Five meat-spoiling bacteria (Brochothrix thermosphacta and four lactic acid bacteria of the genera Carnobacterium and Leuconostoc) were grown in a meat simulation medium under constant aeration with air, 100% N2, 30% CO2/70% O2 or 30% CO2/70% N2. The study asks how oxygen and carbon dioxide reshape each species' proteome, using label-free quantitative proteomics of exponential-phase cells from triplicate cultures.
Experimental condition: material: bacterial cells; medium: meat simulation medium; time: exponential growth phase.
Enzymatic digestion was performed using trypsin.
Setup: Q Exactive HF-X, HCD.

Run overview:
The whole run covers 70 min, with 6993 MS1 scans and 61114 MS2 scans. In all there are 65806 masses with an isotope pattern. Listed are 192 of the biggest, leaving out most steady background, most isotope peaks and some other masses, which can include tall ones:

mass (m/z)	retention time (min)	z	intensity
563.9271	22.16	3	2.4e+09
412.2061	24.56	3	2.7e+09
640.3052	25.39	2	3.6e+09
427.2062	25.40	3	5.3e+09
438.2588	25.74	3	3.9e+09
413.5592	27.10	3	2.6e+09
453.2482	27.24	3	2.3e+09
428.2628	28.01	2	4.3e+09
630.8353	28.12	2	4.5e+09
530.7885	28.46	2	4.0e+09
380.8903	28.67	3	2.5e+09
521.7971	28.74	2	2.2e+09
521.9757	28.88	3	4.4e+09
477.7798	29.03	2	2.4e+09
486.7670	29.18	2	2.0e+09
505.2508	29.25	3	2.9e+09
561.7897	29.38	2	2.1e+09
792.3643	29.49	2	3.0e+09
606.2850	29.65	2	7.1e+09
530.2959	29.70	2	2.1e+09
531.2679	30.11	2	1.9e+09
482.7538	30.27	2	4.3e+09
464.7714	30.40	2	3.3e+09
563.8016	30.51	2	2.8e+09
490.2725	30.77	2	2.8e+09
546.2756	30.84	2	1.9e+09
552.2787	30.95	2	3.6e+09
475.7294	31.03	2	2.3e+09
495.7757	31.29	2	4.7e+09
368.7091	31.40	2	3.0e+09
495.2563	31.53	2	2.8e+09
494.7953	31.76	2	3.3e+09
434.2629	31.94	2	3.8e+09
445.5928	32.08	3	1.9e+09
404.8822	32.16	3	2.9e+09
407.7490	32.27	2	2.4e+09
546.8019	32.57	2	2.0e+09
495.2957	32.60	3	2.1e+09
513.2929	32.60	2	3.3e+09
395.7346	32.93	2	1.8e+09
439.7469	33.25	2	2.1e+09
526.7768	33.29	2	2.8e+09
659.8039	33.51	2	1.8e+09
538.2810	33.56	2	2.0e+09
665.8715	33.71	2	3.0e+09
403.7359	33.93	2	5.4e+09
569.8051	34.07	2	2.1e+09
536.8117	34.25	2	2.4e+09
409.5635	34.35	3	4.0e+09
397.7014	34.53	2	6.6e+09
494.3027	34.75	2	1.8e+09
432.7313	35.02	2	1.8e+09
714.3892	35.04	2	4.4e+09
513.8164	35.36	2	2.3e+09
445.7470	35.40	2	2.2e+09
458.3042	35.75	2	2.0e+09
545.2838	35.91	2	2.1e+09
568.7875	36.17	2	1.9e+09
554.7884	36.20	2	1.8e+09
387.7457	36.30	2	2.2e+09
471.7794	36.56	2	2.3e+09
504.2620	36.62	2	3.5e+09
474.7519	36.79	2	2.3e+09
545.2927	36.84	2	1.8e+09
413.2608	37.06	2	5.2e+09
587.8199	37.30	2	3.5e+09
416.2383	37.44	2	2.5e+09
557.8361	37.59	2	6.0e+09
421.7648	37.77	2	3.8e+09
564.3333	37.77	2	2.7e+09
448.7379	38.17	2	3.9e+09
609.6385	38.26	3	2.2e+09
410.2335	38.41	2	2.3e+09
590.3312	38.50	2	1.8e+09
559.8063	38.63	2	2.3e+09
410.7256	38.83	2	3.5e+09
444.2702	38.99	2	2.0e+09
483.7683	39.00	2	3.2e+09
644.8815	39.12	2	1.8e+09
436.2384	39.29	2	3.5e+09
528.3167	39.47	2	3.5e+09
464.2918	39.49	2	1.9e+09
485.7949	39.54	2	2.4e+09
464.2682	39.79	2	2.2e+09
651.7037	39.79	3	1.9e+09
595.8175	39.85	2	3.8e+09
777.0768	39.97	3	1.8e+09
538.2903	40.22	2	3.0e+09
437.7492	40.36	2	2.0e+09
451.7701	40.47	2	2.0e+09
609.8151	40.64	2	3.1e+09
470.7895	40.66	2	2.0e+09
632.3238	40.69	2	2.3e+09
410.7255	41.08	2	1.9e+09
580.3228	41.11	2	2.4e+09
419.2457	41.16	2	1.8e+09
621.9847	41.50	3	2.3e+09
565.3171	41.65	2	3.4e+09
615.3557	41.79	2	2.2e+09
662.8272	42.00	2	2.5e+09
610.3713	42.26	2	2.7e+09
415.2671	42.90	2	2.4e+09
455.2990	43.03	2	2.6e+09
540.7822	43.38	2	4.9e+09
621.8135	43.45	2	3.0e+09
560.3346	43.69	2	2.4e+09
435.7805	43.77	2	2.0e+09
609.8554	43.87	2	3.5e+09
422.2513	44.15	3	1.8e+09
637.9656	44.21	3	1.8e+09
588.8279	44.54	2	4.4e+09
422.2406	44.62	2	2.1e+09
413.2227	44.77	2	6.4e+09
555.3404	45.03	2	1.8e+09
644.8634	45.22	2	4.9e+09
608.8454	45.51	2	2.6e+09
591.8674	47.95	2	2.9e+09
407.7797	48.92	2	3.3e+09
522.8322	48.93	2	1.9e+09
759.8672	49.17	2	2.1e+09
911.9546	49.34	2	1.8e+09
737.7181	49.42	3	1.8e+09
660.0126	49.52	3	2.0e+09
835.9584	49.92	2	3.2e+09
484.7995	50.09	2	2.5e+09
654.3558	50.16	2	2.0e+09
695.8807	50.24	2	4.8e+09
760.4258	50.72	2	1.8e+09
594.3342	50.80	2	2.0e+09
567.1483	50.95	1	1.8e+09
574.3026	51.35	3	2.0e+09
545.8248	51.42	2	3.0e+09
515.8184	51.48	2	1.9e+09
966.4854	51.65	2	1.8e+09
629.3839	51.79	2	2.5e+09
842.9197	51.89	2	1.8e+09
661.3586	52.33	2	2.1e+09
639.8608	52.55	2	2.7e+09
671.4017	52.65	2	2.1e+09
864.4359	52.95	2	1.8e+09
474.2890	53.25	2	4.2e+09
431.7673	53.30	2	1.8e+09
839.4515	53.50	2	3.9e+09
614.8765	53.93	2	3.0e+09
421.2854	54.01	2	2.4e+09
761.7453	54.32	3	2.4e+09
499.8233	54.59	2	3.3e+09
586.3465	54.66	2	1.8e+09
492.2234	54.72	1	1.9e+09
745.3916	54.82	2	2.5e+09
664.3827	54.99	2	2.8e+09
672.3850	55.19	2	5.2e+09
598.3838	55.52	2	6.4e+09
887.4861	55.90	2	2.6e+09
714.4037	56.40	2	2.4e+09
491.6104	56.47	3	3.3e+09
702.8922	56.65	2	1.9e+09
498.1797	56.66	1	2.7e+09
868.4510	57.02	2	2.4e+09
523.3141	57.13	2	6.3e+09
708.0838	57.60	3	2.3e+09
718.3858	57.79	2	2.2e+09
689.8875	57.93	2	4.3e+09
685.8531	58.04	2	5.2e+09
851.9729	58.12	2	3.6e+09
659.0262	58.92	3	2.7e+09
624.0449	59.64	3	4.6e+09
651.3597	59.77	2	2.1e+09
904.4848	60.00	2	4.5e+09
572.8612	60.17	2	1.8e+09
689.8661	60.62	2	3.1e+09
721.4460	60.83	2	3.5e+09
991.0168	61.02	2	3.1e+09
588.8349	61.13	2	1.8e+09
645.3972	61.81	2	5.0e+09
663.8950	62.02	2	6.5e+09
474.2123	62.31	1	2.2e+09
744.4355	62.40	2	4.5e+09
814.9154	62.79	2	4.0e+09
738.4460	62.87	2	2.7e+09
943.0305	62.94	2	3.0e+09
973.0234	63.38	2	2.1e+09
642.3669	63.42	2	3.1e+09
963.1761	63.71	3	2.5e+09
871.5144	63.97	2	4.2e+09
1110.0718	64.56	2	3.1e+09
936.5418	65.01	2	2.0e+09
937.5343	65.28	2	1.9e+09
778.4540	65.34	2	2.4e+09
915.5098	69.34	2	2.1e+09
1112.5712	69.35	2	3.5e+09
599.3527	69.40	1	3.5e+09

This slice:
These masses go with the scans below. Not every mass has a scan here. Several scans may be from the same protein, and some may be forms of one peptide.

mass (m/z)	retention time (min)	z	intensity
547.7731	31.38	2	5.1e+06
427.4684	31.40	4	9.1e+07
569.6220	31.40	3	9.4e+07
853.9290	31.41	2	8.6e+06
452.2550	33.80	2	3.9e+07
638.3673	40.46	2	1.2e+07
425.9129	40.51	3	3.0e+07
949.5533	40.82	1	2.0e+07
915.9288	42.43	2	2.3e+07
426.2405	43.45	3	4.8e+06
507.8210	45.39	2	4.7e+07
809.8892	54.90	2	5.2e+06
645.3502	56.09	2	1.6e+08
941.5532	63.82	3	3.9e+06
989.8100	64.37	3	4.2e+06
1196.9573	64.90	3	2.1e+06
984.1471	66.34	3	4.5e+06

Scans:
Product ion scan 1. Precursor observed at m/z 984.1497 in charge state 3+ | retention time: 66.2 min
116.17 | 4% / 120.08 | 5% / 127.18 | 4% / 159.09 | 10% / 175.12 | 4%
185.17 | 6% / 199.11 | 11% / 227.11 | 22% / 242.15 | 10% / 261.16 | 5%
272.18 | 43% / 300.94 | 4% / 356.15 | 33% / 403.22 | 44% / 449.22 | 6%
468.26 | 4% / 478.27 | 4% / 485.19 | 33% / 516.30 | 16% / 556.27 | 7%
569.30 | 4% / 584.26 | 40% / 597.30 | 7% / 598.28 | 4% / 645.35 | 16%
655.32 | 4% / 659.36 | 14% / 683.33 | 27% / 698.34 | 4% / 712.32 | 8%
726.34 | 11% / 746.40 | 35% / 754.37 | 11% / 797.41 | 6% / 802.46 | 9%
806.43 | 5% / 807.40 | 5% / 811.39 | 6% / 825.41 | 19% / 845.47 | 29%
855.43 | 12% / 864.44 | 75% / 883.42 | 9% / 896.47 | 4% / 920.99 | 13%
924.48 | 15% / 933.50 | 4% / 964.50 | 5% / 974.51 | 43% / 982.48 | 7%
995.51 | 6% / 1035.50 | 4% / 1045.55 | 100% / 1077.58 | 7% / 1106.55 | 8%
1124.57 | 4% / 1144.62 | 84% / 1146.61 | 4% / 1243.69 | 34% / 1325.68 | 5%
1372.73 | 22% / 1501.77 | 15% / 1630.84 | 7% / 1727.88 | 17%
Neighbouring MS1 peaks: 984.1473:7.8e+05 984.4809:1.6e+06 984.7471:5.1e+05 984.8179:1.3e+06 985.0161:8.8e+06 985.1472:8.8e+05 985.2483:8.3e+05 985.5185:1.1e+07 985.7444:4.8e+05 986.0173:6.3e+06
Call: GVQISHDNLISFSEWMANDFPLGMNK (0.90)
From: D-alanine--D-alanyl carrier protein ligase (dltA, A0A7Z8G4I0)
Ions assigned:
y6 659.36
immonium W 159.09
y10 1106.55
b10 1077.58
y4 449.22
y2 261.16
y7 806.43
immonium F 120.08
b9 964.50
y9 1035.50
b11-H2O 1146.61
b5-NH3 468.26
Probable second peptide in the scan: GALPEEEVVAEVTEIMPR (2+), giving y1 175.12, b3 242.15, y2 272.18, y3 403.22, y4 516.30, b6 597.30, y5 645.35, b7 726.34, y6 746.40, b8 825.41, y7 845.47, b9 924.48, y8 974.51, y9 1045.55, b11 1124.57, y10 1144.62, y11 1243.69, y12 1372.73, y13 1501.77, y15 1727.88

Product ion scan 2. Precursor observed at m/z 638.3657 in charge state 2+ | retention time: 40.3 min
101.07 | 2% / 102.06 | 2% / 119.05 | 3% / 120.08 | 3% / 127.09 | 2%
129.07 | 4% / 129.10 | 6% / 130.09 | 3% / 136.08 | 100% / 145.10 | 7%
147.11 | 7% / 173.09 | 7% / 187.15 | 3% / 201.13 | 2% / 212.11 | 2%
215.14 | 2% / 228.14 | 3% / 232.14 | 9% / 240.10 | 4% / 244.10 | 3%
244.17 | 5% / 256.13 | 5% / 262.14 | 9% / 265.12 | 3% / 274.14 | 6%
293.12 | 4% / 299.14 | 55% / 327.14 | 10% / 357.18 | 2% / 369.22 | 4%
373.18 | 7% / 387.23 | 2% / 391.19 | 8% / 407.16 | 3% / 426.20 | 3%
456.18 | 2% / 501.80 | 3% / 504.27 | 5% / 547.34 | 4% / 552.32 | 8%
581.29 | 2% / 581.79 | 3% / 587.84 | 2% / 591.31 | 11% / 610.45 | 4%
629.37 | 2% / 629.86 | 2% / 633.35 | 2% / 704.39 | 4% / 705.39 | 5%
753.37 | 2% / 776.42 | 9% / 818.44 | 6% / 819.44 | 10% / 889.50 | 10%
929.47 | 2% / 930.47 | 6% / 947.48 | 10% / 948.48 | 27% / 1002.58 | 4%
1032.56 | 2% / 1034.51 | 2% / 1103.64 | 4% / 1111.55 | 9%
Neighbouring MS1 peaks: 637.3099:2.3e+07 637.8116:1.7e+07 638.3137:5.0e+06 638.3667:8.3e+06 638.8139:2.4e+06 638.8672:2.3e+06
Call: TATLLNDRFPK (0.99)
From: D-alanine--D-alanyl carrier protein ligase (dltA, A0A7Z8G4I0)
Ions assigned:
y7 889.50
y6 776.42
y9 2+ 552.32
b2 173.09
y1 147.11
a2 145.10
b3 274.14
y1-H2O 129.10
y2 244.17
b3-H2O 256.13
y4 547.34
b4-H2O 369.22
y9 1103.64
y8 1002.58
immonium F 120.08
y1-NH3 130.09
y8 2+ 501.80
y10 2+ 587.84
b9 1032.56
b4 387.23
Probable second peptide in the scan: YYENLSIEDK (2+), giving y2 262.14, b2 327.14, y3 391.19, b3 456.18, y4 504.27, y5 591.31, y6 704.39, y7 818.44, y8 947.48

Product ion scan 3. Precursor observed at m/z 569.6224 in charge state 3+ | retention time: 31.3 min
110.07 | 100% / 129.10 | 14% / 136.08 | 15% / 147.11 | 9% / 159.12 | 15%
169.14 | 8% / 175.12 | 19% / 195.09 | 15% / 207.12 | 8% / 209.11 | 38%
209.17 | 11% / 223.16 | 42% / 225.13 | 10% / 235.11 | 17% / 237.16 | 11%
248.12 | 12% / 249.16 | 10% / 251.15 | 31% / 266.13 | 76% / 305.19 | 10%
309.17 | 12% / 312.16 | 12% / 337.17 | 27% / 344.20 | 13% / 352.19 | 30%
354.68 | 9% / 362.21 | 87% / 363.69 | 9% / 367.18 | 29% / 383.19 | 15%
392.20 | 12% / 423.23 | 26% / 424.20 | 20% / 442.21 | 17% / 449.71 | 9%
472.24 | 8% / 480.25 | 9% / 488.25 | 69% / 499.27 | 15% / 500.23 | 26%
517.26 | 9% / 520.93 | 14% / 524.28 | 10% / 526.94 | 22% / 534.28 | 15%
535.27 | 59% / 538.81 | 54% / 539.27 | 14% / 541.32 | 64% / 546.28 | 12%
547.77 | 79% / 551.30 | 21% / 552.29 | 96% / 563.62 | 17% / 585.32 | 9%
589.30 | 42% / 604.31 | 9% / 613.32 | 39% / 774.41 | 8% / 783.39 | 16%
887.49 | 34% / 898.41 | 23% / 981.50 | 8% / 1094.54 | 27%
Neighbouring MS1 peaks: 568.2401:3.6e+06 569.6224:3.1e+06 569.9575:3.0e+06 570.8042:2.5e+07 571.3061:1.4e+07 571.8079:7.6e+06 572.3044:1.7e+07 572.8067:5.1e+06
Call: AGHAYIPVDGHTPSER (0.99)
From: D-alanine--D-alanyl carrier protein ligase (dltA, A0A7Z8G4I0)
Ions assigned:
immonium H 110.07
y10 2+ 547.77
b3 266.13
y4 488.25
y5 589.30
b6 613.32
int HA 209.11
y10 1094.54
b4 337.17
b5 500.23
y8 898.41
y14 3+ 526.94
y1 175.12
int AY 235.11
p-H2O 3+ 563.62
y7 783.39
int GH 195.09
y7-H2O 2+ 383.19
immonium Y 136.08
b3-H2O 248.12
y7 2+ 392.20
int PVD 312.16
a4 309.17
y11 2+ 604.31
y6 2+ 363.69
y6-H2O 2+ 354.68
a6 585.32
y8 2+ 449.71
a5 472.24
b10 981.50
int AY-CO 207.12

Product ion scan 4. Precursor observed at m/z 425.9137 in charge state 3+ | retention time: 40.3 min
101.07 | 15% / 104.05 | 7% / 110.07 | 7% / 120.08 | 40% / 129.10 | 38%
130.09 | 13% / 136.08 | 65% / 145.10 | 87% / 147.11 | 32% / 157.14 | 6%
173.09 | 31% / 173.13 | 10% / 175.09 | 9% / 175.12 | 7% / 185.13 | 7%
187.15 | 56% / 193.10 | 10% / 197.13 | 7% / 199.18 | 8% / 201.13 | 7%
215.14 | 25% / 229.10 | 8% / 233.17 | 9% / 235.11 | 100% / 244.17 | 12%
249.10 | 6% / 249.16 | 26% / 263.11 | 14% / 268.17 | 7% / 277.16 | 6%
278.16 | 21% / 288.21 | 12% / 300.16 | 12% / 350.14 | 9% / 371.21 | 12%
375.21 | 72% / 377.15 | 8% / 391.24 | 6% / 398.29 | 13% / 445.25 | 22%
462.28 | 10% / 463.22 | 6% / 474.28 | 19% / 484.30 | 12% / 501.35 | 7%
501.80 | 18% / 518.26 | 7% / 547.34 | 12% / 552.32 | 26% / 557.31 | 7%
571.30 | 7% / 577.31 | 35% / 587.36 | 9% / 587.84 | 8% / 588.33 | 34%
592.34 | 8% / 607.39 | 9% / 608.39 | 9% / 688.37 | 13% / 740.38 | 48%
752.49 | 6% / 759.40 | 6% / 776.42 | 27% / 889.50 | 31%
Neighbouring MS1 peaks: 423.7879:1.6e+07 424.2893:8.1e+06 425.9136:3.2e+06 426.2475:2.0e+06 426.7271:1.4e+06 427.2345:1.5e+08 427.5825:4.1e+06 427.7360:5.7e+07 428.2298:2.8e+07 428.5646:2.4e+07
Same neutral mass as scan 2, at another charge and at about the same time. Shared peaks include that scan's y1, y2, y4, y6, y7, y8 2+, y9 2+ and y10 2+.
Call: TATLLNDRFPK (0.99)
From: D-alanine--D-alanyl carrier protein ligase (dltA, A0A7Z8G4I0)
Ions assigned:
a2 145.10
immonium F 120.08
y1-H2O 129.10
y1 147.11
y7 889.50
b2 173.09
y6 776.42
y9 2+ 552.32
y7 2+ 445.25
y8 2+ 501.80
y1-NH3 130.09
y4 547.34
y2 244.17
y10 2+ 587.84
y6-NH3 759.40
y3 391.24

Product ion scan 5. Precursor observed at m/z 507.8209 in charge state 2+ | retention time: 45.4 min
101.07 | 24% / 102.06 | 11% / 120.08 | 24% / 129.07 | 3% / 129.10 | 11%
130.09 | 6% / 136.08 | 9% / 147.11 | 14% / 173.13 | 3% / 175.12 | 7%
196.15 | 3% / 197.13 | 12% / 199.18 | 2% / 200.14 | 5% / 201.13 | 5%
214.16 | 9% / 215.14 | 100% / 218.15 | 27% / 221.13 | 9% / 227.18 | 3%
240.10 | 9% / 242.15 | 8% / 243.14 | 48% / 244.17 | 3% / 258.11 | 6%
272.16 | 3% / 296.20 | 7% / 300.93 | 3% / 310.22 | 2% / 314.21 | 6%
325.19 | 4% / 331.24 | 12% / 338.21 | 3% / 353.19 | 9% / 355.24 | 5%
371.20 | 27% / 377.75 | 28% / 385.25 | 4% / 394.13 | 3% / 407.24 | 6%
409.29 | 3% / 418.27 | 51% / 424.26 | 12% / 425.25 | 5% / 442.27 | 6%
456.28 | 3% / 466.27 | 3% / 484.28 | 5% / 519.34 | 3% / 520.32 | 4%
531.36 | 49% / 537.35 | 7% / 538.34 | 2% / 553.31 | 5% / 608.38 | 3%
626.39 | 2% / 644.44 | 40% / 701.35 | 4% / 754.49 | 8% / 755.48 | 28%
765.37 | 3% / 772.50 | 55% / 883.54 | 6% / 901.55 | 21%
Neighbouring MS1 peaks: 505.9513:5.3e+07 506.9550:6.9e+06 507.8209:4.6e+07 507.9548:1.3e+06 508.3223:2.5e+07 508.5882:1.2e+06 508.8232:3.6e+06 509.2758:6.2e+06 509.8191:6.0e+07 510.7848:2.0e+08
Call: LEQIISIAK (0.99)
From: D-alanine--D-alanyl carrier protein ligase (dltA, A0A7Z8G4I0)
Ions assigned:
a2 215.14
y7 772.50
y4 418.27
y5 531.36
b2 243.14
y6 644.44
y7-NH3 755.48
y7-H2O 2+ 377.75
b3 371.20
y2 218.15
immonium Q 101.07
y8 901.55
y1 147.11
y3 331.24
immonium E 102.06
y1-H2O 129.10
int EQ-H2O 240.10
b3-H2O 353.19
int QI-CO 214.16
y7-H2O 754.49
int QI 242.15
y3-NH3 314.21
int EQ 258.11
y8-H2O 2+ 442.27
y1-NH3 130.09
y8-H2O 883.54
y2-H2O 200.14
y2-NH3 201.13
int QII 355.24
b4 484.28
int ISIA 385.25
int II 227.18
b4-H2O 466.27
int II-CO 199.18

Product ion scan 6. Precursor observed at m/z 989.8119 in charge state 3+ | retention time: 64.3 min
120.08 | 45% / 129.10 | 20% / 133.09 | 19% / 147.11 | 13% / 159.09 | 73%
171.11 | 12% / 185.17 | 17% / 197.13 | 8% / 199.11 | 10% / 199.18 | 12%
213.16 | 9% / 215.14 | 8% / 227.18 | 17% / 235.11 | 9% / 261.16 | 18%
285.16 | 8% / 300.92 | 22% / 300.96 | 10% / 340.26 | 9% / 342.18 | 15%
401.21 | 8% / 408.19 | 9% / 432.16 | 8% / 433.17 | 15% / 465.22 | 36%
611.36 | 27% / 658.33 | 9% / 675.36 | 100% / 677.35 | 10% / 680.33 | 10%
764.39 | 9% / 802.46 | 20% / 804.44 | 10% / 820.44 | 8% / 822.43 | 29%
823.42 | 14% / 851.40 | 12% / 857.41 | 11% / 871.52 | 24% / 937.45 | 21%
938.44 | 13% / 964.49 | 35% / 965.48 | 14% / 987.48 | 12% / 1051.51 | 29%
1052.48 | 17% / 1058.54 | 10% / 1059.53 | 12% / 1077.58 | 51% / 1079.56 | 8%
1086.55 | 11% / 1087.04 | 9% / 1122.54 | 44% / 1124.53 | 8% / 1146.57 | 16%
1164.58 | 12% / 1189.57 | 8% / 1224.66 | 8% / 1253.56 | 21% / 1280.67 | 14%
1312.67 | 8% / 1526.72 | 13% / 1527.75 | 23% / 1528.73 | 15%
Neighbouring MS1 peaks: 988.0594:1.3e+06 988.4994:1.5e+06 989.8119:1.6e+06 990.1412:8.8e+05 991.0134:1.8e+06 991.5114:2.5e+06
Call: GVQISHDNLISFSEWMANDFPLGM(ox)NK picked at isotope +1 (0.99)
From: D-alanine--D-alanyl carrier protein ligase (dltA, A0A7Z8G4I0)
Ions assigned:
y6 675.36
immonium W 159.09
b10 1077.58
immonium F 120.08
y10 1122.54
y4 465.22
b9 964.49
y7 822.43
y9 1051.51
b14 1527.75
y8 937.45
y11 1253.56
a2 129.10
y2 261.16
int LI 227.18
b11-H2O 1146.57
a8 823.42
y1 147.11
b11 1164.58
int LI-CO 199.18
int LG 171.11
b8 851.40
b15 2+ 857.41
y10-CH4SO 1058.54
y3 408.19
y6-NH3 658.33
int SF 235.11
b14 2+ 764.39
b3 285.16
int MAND 432.16

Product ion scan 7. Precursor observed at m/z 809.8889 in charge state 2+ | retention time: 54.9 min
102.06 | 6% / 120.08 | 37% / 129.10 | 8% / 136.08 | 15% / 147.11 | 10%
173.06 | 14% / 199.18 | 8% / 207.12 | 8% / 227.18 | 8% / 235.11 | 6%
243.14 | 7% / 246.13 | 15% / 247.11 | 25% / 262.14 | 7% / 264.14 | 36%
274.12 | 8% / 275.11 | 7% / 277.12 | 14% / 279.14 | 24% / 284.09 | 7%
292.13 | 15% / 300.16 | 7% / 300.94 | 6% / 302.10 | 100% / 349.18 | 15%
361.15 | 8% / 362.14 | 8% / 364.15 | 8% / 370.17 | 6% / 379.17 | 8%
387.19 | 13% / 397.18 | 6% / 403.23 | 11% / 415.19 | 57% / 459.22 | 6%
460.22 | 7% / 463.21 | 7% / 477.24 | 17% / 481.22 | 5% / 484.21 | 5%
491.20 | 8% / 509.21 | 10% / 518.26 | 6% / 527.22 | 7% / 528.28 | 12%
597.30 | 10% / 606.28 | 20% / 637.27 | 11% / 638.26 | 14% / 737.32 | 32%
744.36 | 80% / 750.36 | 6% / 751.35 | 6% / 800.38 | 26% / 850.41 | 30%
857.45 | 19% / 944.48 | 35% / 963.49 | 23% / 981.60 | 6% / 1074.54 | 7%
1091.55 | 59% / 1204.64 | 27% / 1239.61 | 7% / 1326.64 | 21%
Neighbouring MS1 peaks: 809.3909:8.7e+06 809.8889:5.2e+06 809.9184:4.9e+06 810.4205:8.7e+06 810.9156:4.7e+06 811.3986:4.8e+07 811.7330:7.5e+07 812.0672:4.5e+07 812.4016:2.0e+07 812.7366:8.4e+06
Call: QYSFELLMEQSDK picked at isotope +1 (0.99)
From: D-alanine--D-alanyl carrier protein ligase (dltA, A0A7Z8G4I0)
Ions assigned:
immonium F 120.08
a2 264.14
y6 737.32
y7 850.41
p-H2O 2+ 800.38
y8 963.49
y11 1326.64
y5 606.28
y4 477.24
immonium Y 136.08
y3 349.18
b2 292.13
b5-NH3 638.26
b5-H2O 637.27
y1 147.11
b4-NH3 509.21
b2-H2O 274.12
int SFE 364.15
b3-NH3 362.14
b3 379.17
b3-H2O 361.15
y1-H2O 129.10
y10 1239.61
y4-NH3 460.22
b2-NH3 275.11
y9-H2O 1074.54
y2 262.14
b6-NH3 751.35
immonium E 102.06
b6-H2O 750.36
y4-H2O 459.22

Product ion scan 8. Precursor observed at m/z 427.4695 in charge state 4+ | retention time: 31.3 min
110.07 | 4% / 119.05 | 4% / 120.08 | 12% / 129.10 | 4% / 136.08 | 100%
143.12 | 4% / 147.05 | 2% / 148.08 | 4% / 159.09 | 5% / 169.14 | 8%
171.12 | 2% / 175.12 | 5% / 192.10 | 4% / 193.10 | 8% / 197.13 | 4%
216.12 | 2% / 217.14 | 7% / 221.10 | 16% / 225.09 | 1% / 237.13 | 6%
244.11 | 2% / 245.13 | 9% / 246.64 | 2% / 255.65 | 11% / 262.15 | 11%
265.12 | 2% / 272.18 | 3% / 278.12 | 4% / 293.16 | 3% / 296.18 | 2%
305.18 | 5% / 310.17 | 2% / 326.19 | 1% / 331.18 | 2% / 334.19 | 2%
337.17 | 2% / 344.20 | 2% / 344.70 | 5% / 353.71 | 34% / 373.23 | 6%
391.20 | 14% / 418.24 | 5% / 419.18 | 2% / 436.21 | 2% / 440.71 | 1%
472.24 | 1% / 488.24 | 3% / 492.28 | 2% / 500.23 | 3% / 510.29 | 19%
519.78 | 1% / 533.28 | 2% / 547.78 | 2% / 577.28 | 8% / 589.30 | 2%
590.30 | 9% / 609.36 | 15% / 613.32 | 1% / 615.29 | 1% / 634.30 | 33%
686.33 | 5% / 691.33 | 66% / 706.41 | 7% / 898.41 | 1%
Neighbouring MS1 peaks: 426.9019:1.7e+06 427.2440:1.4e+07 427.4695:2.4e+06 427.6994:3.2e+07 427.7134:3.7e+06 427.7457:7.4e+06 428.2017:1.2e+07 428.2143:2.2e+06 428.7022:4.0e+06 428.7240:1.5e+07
Same neutral mass as scan 3, in a different charge state and at about the same time. Shared peaks include scan 3's b4, b5, b6, y1, y5, y8 and y10 2+.
Call: AGHAYIPVDGHTPSER (0.99)
From: D-alanine--D-alanyl carrier protein ligase (dltA, A0A7Z8G4I0)
Ions assigned:
immonium Y 136.08
y3 391.20
y1 175.12
immonium H 110.07
b5 500.23
b4 337.17
y10 2+ 547.78
y5 589.30
y8 898.41
y8-H2O 2+ 440.71
b6 613.32
a5 472.24
Probable second peptide in the scan: YGGWESR (2+), giving b2 221.10, y2 262.15, b3 278.12, y4 577.28, y5 634.30, y6 691.33

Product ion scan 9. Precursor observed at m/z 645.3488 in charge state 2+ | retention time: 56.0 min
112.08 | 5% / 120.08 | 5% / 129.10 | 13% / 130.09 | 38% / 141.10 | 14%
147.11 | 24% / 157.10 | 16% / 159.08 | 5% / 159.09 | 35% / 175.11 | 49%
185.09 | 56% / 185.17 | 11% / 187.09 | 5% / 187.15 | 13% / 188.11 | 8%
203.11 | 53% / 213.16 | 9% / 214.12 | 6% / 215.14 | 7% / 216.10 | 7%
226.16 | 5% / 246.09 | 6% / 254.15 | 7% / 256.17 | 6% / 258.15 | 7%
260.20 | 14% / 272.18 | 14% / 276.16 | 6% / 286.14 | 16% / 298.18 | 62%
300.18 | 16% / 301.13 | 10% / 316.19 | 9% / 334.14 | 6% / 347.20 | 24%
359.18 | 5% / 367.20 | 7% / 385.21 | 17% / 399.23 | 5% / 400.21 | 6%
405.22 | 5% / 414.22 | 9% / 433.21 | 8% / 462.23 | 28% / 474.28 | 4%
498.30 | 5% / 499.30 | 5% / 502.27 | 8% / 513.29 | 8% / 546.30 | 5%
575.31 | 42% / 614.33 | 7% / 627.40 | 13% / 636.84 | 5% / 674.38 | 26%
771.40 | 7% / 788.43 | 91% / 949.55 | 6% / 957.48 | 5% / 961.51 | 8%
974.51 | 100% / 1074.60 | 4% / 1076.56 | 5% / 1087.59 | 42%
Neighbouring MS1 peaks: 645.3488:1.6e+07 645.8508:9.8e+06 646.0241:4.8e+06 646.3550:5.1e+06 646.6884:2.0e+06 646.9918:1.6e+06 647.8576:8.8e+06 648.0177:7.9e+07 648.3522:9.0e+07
Call: TTLWNVLDAEK (0.99)
From: D-alanine--D-alanyl carrier protein ligase (dltA, A0A7Z8G4I0)
Ions assigned:
y8 974.51
y7 788.43
b3-H2O 298.18
b2-H2O 185.09
b2 203.11
a2 175.11
y5 575.31
y9 1087.59
y1-NH3 130.09
immonium W 159.09
y4 462.23
y6 674.38
y3 347.20
y1 147.11
int LW 300.18
int LW-CO 272.18
y1-H2O 129.10
int TL-CO 187.15
int VL-CO 185.17
int WN 301.13
b3 316.19
int VL 213.16
int LWN 414.22
b4 502.27
int LWNV 513.29
y7-NH3 771.40
y2-H2O 258.15
int TL 215.14
y2 276.16
int WNV 400.21
int NV 214.12
int VLDA 399.23
y8-NH3 957.48
p-NH3 2+ 636.84
a4 474.28

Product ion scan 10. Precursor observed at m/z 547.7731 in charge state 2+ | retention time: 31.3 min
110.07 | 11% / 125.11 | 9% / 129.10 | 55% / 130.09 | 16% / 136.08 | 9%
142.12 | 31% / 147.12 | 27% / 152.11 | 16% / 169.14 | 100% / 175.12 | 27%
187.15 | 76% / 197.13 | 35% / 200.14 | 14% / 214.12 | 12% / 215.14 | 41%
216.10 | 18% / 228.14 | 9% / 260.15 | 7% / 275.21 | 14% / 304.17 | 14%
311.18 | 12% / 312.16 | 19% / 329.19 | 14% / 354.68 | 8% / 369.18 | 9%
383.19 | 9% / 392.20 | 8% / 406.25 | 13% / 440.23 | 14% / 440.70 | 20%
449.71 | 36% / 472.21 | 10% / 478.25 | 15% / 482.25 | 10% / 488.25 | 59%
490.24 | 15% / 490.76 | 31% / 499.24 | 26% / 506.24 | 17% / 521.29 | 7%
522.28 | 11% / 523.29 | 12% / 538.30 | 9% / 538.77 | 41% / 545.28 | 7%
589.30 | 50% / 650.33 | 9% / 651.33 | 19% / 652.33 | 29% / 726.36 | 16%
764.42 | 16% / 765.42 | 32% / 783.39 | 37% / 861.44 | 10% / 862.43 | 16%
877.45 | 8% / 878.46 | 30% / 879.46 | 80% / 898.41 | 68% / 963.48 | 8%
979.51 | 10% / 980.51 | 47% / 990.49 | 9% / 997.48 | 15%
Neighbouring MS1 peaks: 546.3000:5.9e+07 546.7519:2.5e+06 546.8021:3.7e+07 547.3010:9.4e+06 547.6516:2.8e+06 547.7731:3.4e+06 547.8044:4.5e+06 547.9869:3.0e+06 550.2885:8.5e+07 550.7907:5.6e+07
Relative to scan 3, the neutral mass is about 612.31 Da lighter. The two peak together, so the shorter may have broken off the longer in the ion source. Shared peaks include that scan's y1, y4, y5, y7, y7 2+, y8 and y8 2+. Shifted by that mass: scan 3's b10 to 369.18 (b4 here).
Call: PVDGHTPSER (0.99)
From: D-alanine--D-alanyl carrier protein ligase (dltA, A0A7Z8G4I0)
Ions assigned:
a2 169.14
y8 898.41
y4 488.25
y5 589.30
p-H2O 2+ 538.77
y7 783.39
y8 2+ 449.71
b2 197.13
y1 175.12
y9 2+ 499.24
y8-H2O 2+ 440.70
b3 312.16
b5 506.24
y6 726.36
y9 997.48
y9-H2O 2+ 490.24
a5 478.25
y2 304.17
immonium H 110.07
y7-H2O 2+ 383.19
b4 369.18
y7 2+ 392.20
y6-H2O 2+ 354.68

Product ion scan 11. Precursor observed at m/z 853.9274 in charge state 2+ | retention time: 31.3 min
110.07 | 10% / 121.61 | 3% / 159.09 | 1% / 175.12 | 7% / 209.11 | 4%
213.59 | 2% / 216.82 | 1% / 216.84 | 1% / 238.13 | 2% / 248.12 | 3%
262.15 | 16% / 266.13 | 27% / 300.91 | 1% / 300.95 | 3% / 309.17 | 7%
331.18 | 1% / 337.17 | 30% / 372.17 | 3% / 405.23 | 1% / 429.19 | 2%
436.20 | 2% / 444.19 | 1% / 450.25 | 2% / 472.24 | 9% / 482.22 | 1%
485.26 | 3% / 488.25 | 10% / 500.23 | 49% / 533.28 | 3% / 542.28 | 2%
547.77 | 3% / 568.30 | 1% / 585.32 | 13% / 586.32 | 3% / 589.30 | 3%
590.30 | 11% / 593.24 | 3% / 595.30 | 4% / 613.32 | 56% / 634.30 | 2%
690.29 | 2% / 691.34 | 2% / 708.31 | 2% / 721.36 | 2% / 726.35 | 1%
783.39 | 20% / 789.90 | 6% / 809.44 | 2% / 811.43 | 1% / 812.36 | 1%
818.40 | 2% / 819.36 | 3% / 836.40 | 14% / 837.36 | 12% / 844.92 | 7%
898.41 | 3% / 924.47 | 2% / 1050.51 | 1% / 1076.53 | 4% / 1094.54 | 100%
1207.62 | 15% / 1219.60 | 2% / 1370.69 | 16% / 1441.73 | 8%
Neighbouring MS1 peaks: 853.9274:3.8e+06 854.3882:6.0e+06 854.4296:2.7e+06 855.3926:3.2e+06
Same neutral mass as scan 3, at another charge and at about the same time. The peaks in common include scan 3's b6, y1, y4, y5, y7, y8, y10 and y10 2+.
Call: AGHAYIPVDGHTPSER (0.99)
From: D-alanine--D-alanyl carrier protein ligase (dltA, A0A7Z8G4I0)
Ions assigned:
y10 1094.54
b6 613.32
b5 500.23
b4 337.17
b3 266.13
y7 783.39
y12 1370.69
y11 1207.62
a6 585.32
immonium H 110.07
y4 488.25
a5 472.24
y13 1441.73
a4 309.17
y1 175.12
p-H2O 2+ 844.92
y14 2+ 789.90
y10-H2O 1076.53
b6-H2O 595.30
int HA 209.11
b3-H2O 248.12
y5 589.30
y8 898.41
int HAY 372.17
y10 2+ 547.77
y15 2+ 818.40
b9 924.47
y13 2+ 721.36
int GHAY 429.19
b8 809.44
a3 238.13
b12 1219.60
b8 2+ 405.23
b5-H2O 482.22

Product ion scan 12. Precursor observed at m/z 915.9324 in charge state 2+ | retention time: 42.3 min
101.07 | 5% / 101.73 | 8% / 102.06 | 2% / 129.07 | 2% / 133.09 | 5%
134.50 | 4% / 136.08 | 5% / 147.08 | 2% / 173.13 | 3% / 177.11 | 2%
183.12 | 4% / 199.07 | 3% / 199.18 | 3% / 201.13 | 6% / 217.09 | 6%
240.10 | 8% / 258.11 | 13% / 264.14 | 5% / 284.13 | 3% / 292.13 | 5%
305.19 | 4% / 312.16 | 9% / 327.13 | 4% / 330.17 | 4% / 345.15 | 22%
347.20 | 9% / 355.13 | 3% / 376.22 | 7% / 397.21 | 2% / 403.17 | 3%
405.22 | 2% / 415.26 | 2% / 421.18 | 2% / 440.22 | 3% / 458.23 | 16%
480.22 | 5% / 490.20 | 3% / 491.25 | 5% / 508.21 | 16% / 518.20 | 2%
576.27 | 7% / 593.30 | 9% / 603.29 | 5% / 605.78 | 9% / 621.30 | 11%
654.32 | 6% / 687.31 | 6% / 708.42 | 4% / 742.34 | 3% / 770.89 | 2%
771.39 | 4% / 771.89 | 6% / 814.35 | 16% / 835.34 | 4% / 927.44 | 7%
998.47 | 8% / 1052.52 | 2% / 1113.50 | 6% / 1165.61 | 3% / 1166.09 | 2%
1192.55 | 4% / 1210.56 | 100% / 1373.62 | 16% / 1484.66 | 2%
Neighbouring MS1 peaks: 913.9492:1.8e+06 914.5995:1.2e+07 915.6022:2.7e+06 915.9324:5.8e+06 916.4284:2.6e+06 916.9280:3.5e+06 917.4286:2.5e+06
Call: ISEQYPDAIC(cam)YDAGTK (0.99)
From: D-alanine--D-alanyl carrier protein ligase (dltA, A0A7Z8G4I0)
Ions assigned:
y11 1210.56
int SEQ 345.15
int SEQY 508.21
b4 458.23
y7 814.35
y12 1373.62
int EQ 258.11
b5 621.30
y11 2+ 605.78
a5 593.30
b3-H2O 312.16
y9 998.47
int EQ-H2O 240.10
y8 927.44
y4 376.22
b2 201.13
y10 1113.50
int SE 217.09
y12 2+ 687.31
y6 654.32
b5-H2O 603.29
int QY 292.13
immonium Q 101.07
immonium Y 136.08
int QY-CO 264.14
y5 491.25
y11-H2O 1192.55
b2-H2O 183.12
int SEQ-H2O 327.13
y3 305.19
b3 330.17
b4-H2O 440.22
int PDA 284.13
y13-H2O 2+ 742.34
a2 173.13
int SE-H2O 199.07
int EQY-H2O 403.17
int PDAI 397.21
int AG 129.07
y13-NH3 1484.66
immonium E 102.06
int EQY 421.18

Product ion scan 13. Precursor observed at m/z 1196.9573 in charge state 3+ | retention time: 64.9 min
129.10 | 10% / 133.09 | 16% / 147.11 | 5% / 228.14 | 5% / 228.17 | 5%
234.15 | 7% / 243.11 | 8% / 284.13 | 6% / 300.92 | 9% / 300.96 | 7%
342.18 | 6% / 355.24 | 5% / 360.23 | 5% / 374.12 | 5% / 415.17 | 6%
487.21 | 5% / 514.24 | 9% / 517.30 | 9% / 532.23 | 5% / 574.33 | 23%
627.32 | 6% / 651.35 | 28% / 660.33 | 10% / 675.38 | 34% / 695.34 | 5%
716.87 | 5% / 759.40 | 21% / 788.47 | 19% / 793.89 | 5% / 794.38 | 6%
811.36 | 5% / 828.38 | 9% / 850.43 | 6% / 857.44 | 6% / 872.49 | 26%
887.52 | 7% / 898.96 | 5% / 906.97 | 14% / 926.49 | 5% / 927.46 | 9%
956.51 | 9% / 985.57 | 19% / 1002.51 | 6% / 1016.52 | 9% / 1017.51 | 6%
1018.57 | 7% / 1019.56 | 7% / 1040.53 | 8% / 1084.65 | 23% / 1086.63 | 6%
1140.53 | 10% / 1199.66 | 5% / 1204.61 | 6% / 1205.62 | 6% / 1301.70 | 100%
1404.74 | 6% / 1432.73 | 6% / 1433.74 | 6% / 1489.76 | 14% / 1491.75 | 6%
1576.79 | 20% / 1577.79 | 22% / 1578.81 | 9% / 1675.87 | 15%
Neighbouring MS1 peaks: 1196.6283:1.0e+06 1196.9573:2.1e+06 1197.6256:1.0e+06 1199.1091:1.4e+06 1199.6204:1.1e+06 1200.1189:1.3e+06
Call: VKSDTEVILVDEELNQVVSGMPGEMVITGPSVSK picked at isotope +2 (0.90); VKSDTEVILVDEELN(deam)QVVSGMPGEMVITGPSVSK picked at isotope +1 (0.05)
The extra dalton could be deamidation or an isotope peak.
From: D-alanine--D-alanyl carrier protein ligase (dltA, A0A7Z8G4I0)
Ions assigned (best match):
y13 1301.70
y7 675.38
y13 2+ 651.35
b8 872.49
b10 1084.65
y6 574.33
y16 M+1 1577.79
b7 759.40
y16 1576.79
y8 788.47
b9 985.57
y17 1675.87
b16 2+ 906.97
y15 1489.76
y1-H2O 129.10
b6 660.33
int PGEMV 514.24
y5 517.30
b17 2+ 956.51
int NQ 243.11
y2 234.15
y10 1018.57
y14 1432.73
y14 M+1 1433.74
int PGE 284.13
int PGEMVI 627.32
int NQV 342.18
int LN 228.14
y1 147.11
y14 2+ 716.87
int DEE 374.12
int DEEL 487.21
b11 1199.66
b2 228.17

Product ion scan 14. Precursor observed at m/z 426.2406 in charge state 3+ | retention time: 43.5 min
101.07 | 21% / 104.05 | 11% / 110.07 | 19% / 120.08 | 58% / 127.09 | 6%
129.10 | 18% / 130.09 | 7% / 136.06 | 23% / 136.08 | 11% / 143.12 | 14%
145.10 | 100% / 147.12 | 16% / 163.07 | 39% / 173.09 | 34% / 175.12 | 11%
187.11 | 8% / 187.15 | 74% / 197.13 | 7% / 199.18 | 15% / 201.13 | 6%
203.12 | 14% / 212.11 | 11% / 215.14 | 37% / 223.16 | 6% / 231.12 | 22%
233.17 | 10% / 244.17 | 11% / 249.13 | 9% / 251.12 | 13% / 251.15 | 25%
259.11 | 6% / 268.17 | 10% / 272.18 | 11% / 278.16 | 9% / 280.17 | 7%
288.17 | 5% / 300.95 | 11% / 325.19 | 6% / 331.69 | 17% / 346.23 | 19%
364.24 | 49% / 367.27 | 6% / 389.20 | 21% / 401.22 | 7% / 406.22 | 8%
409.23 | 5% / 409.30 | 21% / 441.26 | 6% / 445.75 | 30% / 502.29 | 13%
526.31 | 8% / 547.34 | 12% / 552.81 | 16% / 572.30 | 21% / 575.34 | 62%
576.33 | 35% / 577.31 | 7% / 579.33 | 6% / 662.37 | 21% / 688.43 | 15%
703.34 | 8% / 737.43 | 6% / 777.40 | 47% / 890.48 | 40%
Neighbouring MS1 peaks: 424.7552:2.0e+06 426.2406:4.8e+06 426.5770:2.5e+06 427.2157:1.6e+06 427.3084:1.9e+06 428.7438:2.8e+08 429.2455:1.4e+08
Compared with scan 4, this peptide measures about 0.98 Da heavier. The peaks in common include that scan's b2, y1, y2 and y4. Shifted by that mass, divided by the ion's charge: that scan's y6 to 777.40, y7 to 890.48, y7 2+ to 445.75, y8 2+ to 502.29, y9 2+ to 552.81.
Call: TATLLN(deam)DRFPK (0.99)
From: D-alanine--D-alanyl carrier protein ligase (dltA, A0A7Z8G4I0)
Ions assigned:
a2 145.10
immonium F 120.08
y6 777.40
y7 890.48
b2 173.09
y7 2+ 445.75
y5 662.37
y1-H2O 129.10
y5 2+ 331.69
y9 2+ 552.81
y1 147.12
y8 2+ 502.29
y4 547.34
y2 244.17
y1-NH3 130.09
y10-H2O 2+ 579.33

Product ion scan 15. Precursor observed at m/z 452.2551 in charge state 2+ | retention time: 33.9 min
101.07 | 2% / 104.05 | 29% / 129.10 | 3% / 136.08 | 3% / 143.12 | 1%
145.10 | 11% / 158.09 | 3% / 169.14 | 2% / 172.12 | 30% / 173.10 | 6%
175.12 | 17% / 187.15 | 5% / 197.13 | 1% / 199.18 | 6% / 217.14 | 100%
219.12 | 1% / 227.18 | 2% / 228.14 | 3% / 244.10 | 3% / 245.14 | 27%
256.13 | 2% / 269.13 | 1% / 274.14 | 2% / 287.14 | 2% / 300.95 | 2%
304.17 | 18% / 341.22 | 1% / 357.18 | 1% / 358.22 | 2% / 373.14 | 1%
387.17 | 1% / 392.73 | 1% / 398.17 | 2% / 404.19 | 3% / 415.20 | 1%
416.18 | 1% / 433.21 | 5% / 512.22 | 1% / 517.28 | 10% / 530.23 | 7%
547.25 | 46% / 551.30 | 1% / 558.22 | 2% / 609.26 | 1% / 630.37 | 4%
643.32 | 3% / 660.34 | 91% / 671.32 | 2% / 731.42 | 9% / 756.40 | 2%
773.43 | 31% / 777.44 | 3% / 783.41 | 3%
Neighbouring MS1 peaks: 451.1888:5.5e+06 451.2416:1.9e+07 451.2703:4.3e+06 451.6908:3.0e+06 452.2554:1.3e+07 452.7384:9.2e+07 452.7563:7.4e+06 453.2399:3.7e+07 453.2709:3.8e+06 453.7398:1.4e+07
Compared with scan 2, the neutral mass is about 372.22 Da lighter. Shared peaks include scan 2's b2 and b3. Moved by the same mass: that scan's y4 to 175.12 (y1 here), y6 to 404.19 (y3 here), y7 to 517.28 (y4 here), y8 to 630.37 (y5 here), y9 to 731.42 (y6 here).
Call: TATLLNDR (0.90)
From: D-alanine--D-alanyl carrier protein ligase (dltA, A0A7Z8G4I0)
Ions assigned:
y1 175.12
a2 145.10
y4 517.28
y6 731.42
b2 173.10
y5 630.37
y3 404.19
y1-NH3 158.09
b3-H2O 256.13
b3 274.14
y7-H2O 2+ 392.73
y3-NH3 387.17
Probable second peptide in the scan: MLINEER (2+), giving b2 245.14, y2 304.17, b3 358.22, y3 433.21, y4 547.25, y5 660.34, y6 773.43

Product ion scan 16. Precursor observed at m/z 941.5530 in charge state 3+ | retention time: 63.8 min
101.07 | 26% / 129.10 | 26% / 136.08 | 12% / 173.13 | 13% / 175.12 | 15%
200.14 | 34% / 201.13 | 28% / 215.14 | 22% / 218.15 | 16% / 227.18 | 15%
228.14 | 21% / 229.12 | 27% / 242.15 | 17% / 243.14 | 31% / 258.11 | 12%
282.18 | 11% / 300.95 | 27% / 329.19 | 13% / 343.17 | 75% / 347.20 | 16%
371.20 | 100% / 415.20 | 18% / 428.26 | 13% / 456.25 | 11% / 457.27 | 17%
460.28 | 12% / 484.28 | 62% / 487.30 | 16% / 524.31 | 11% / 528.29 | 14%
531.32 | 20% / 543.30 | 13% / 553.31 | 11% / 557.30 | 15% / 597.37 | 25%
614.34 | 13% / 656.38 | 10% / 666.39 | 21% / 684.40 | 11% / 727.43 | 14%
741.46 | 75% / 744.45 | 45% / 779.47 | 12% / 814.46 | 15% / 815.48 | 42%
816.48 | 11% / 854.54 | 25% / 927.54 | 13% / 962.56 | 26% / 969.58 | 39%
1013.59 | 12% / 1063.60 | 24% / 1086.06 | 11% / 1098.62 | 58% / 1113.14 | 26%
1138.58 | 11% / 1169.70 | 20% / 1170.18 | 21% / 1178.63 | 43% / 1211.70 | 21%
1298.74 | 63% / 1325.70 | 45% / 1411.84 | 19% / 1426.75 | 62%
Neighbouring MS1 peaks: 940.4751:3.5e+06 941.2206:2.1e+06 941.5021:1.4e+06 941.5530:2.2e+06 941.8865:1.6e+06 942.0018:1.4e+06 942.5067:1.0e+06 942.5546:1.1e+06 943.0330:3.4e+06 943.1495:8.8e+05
Call: LEQIISIAKPAM(ox)VISIEDLPIALEAK picked at isotope +1 (0.98)
From: D-alanine--D-alanyl carrier protein ligase (dltA, A0A7Z8G4I0)
Ions assigned:
b3 371.20
y7 741.46
y12 1298.74
b4 484.28
y10 1098.62
y9 969.58
y2-H2O 200.14
b2 243.14
y2-NH3 201.13
int DL 229.12
y1-H2O 129.10
y21 2+ 1113.14
immonium Q 101.07
b5 597.37
y8 854.54
a2 215.14
b6-H2O 666.39
y11 1211.70
y5 531.32
y13 1411.84
int PAM(ox)V 415.20
int QI 242.15
y2 218.15
y3 347.20
int II 227.18
int PAM(ox)VI 528.29
y3-H2O 329.19
b7-H2O 779.47
y4 460.28
int EQ 258.11
int PIALE 524.31
b6 684.40
int PIA 282.18
b12 2+ 656.38

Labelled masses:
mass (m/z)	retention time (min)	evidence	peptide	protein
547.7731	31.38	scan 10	PVDGHTPSER	dltA
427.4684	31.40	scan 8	AGHAYIPVDGHTPSER	dltA
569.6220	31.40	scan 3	AGHAYIPVDGHTPSER	dltA
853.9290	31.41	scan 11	AGHAYIPVDGHTPSER	dltA
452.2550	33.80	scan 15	TATLLNDR	dltA
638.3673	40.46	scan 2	TATLLNDRFPK	dltA
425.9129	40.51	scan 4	TATLLNDRFPK	dltA
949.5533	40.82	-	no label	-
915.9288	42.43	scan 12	ISEQYPDAIC(cam)YDAGTK	dltA
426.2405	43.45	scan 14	TATLLN(deam)DRFPK	dltA
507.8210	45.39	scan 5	LEQIISIAK	dltA
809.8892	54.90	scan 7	QYSFELLMEQSDK picked at isotope +1	dltA
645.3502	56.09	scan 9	TTLWNVLDAEK	dltA
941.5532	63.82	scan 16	LEQIISIAKPAM(ox)VISIEDLPIALEAK picked at isotope +1	dltA
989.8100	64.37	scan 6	GVQISHDNLISFSEWMANDFPLGM(ox)NK picked at isotope +1	dltA
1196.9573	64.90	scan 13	VKSDTEVILVDEELNQVVSGMPGEMVITGPSVSK picked at isotope +2	dltA
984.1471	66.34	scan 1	GVQISHDNLISFSEWMANDFPLGMNK	dltA

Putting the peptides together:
- Scans 1, 2, 3, 4, 5, 6, 7, 8, 9, 10, 11, 12, 13, 14, 15 and 16: 11 peptides of D-alanine--D-alanyl carrier protein ligase (dltA, A0A7Z8G4I0). These scans cover residues 12-40, 77-118, 125-135, 165-190, 281-291 and 328-361 of its 508 residues.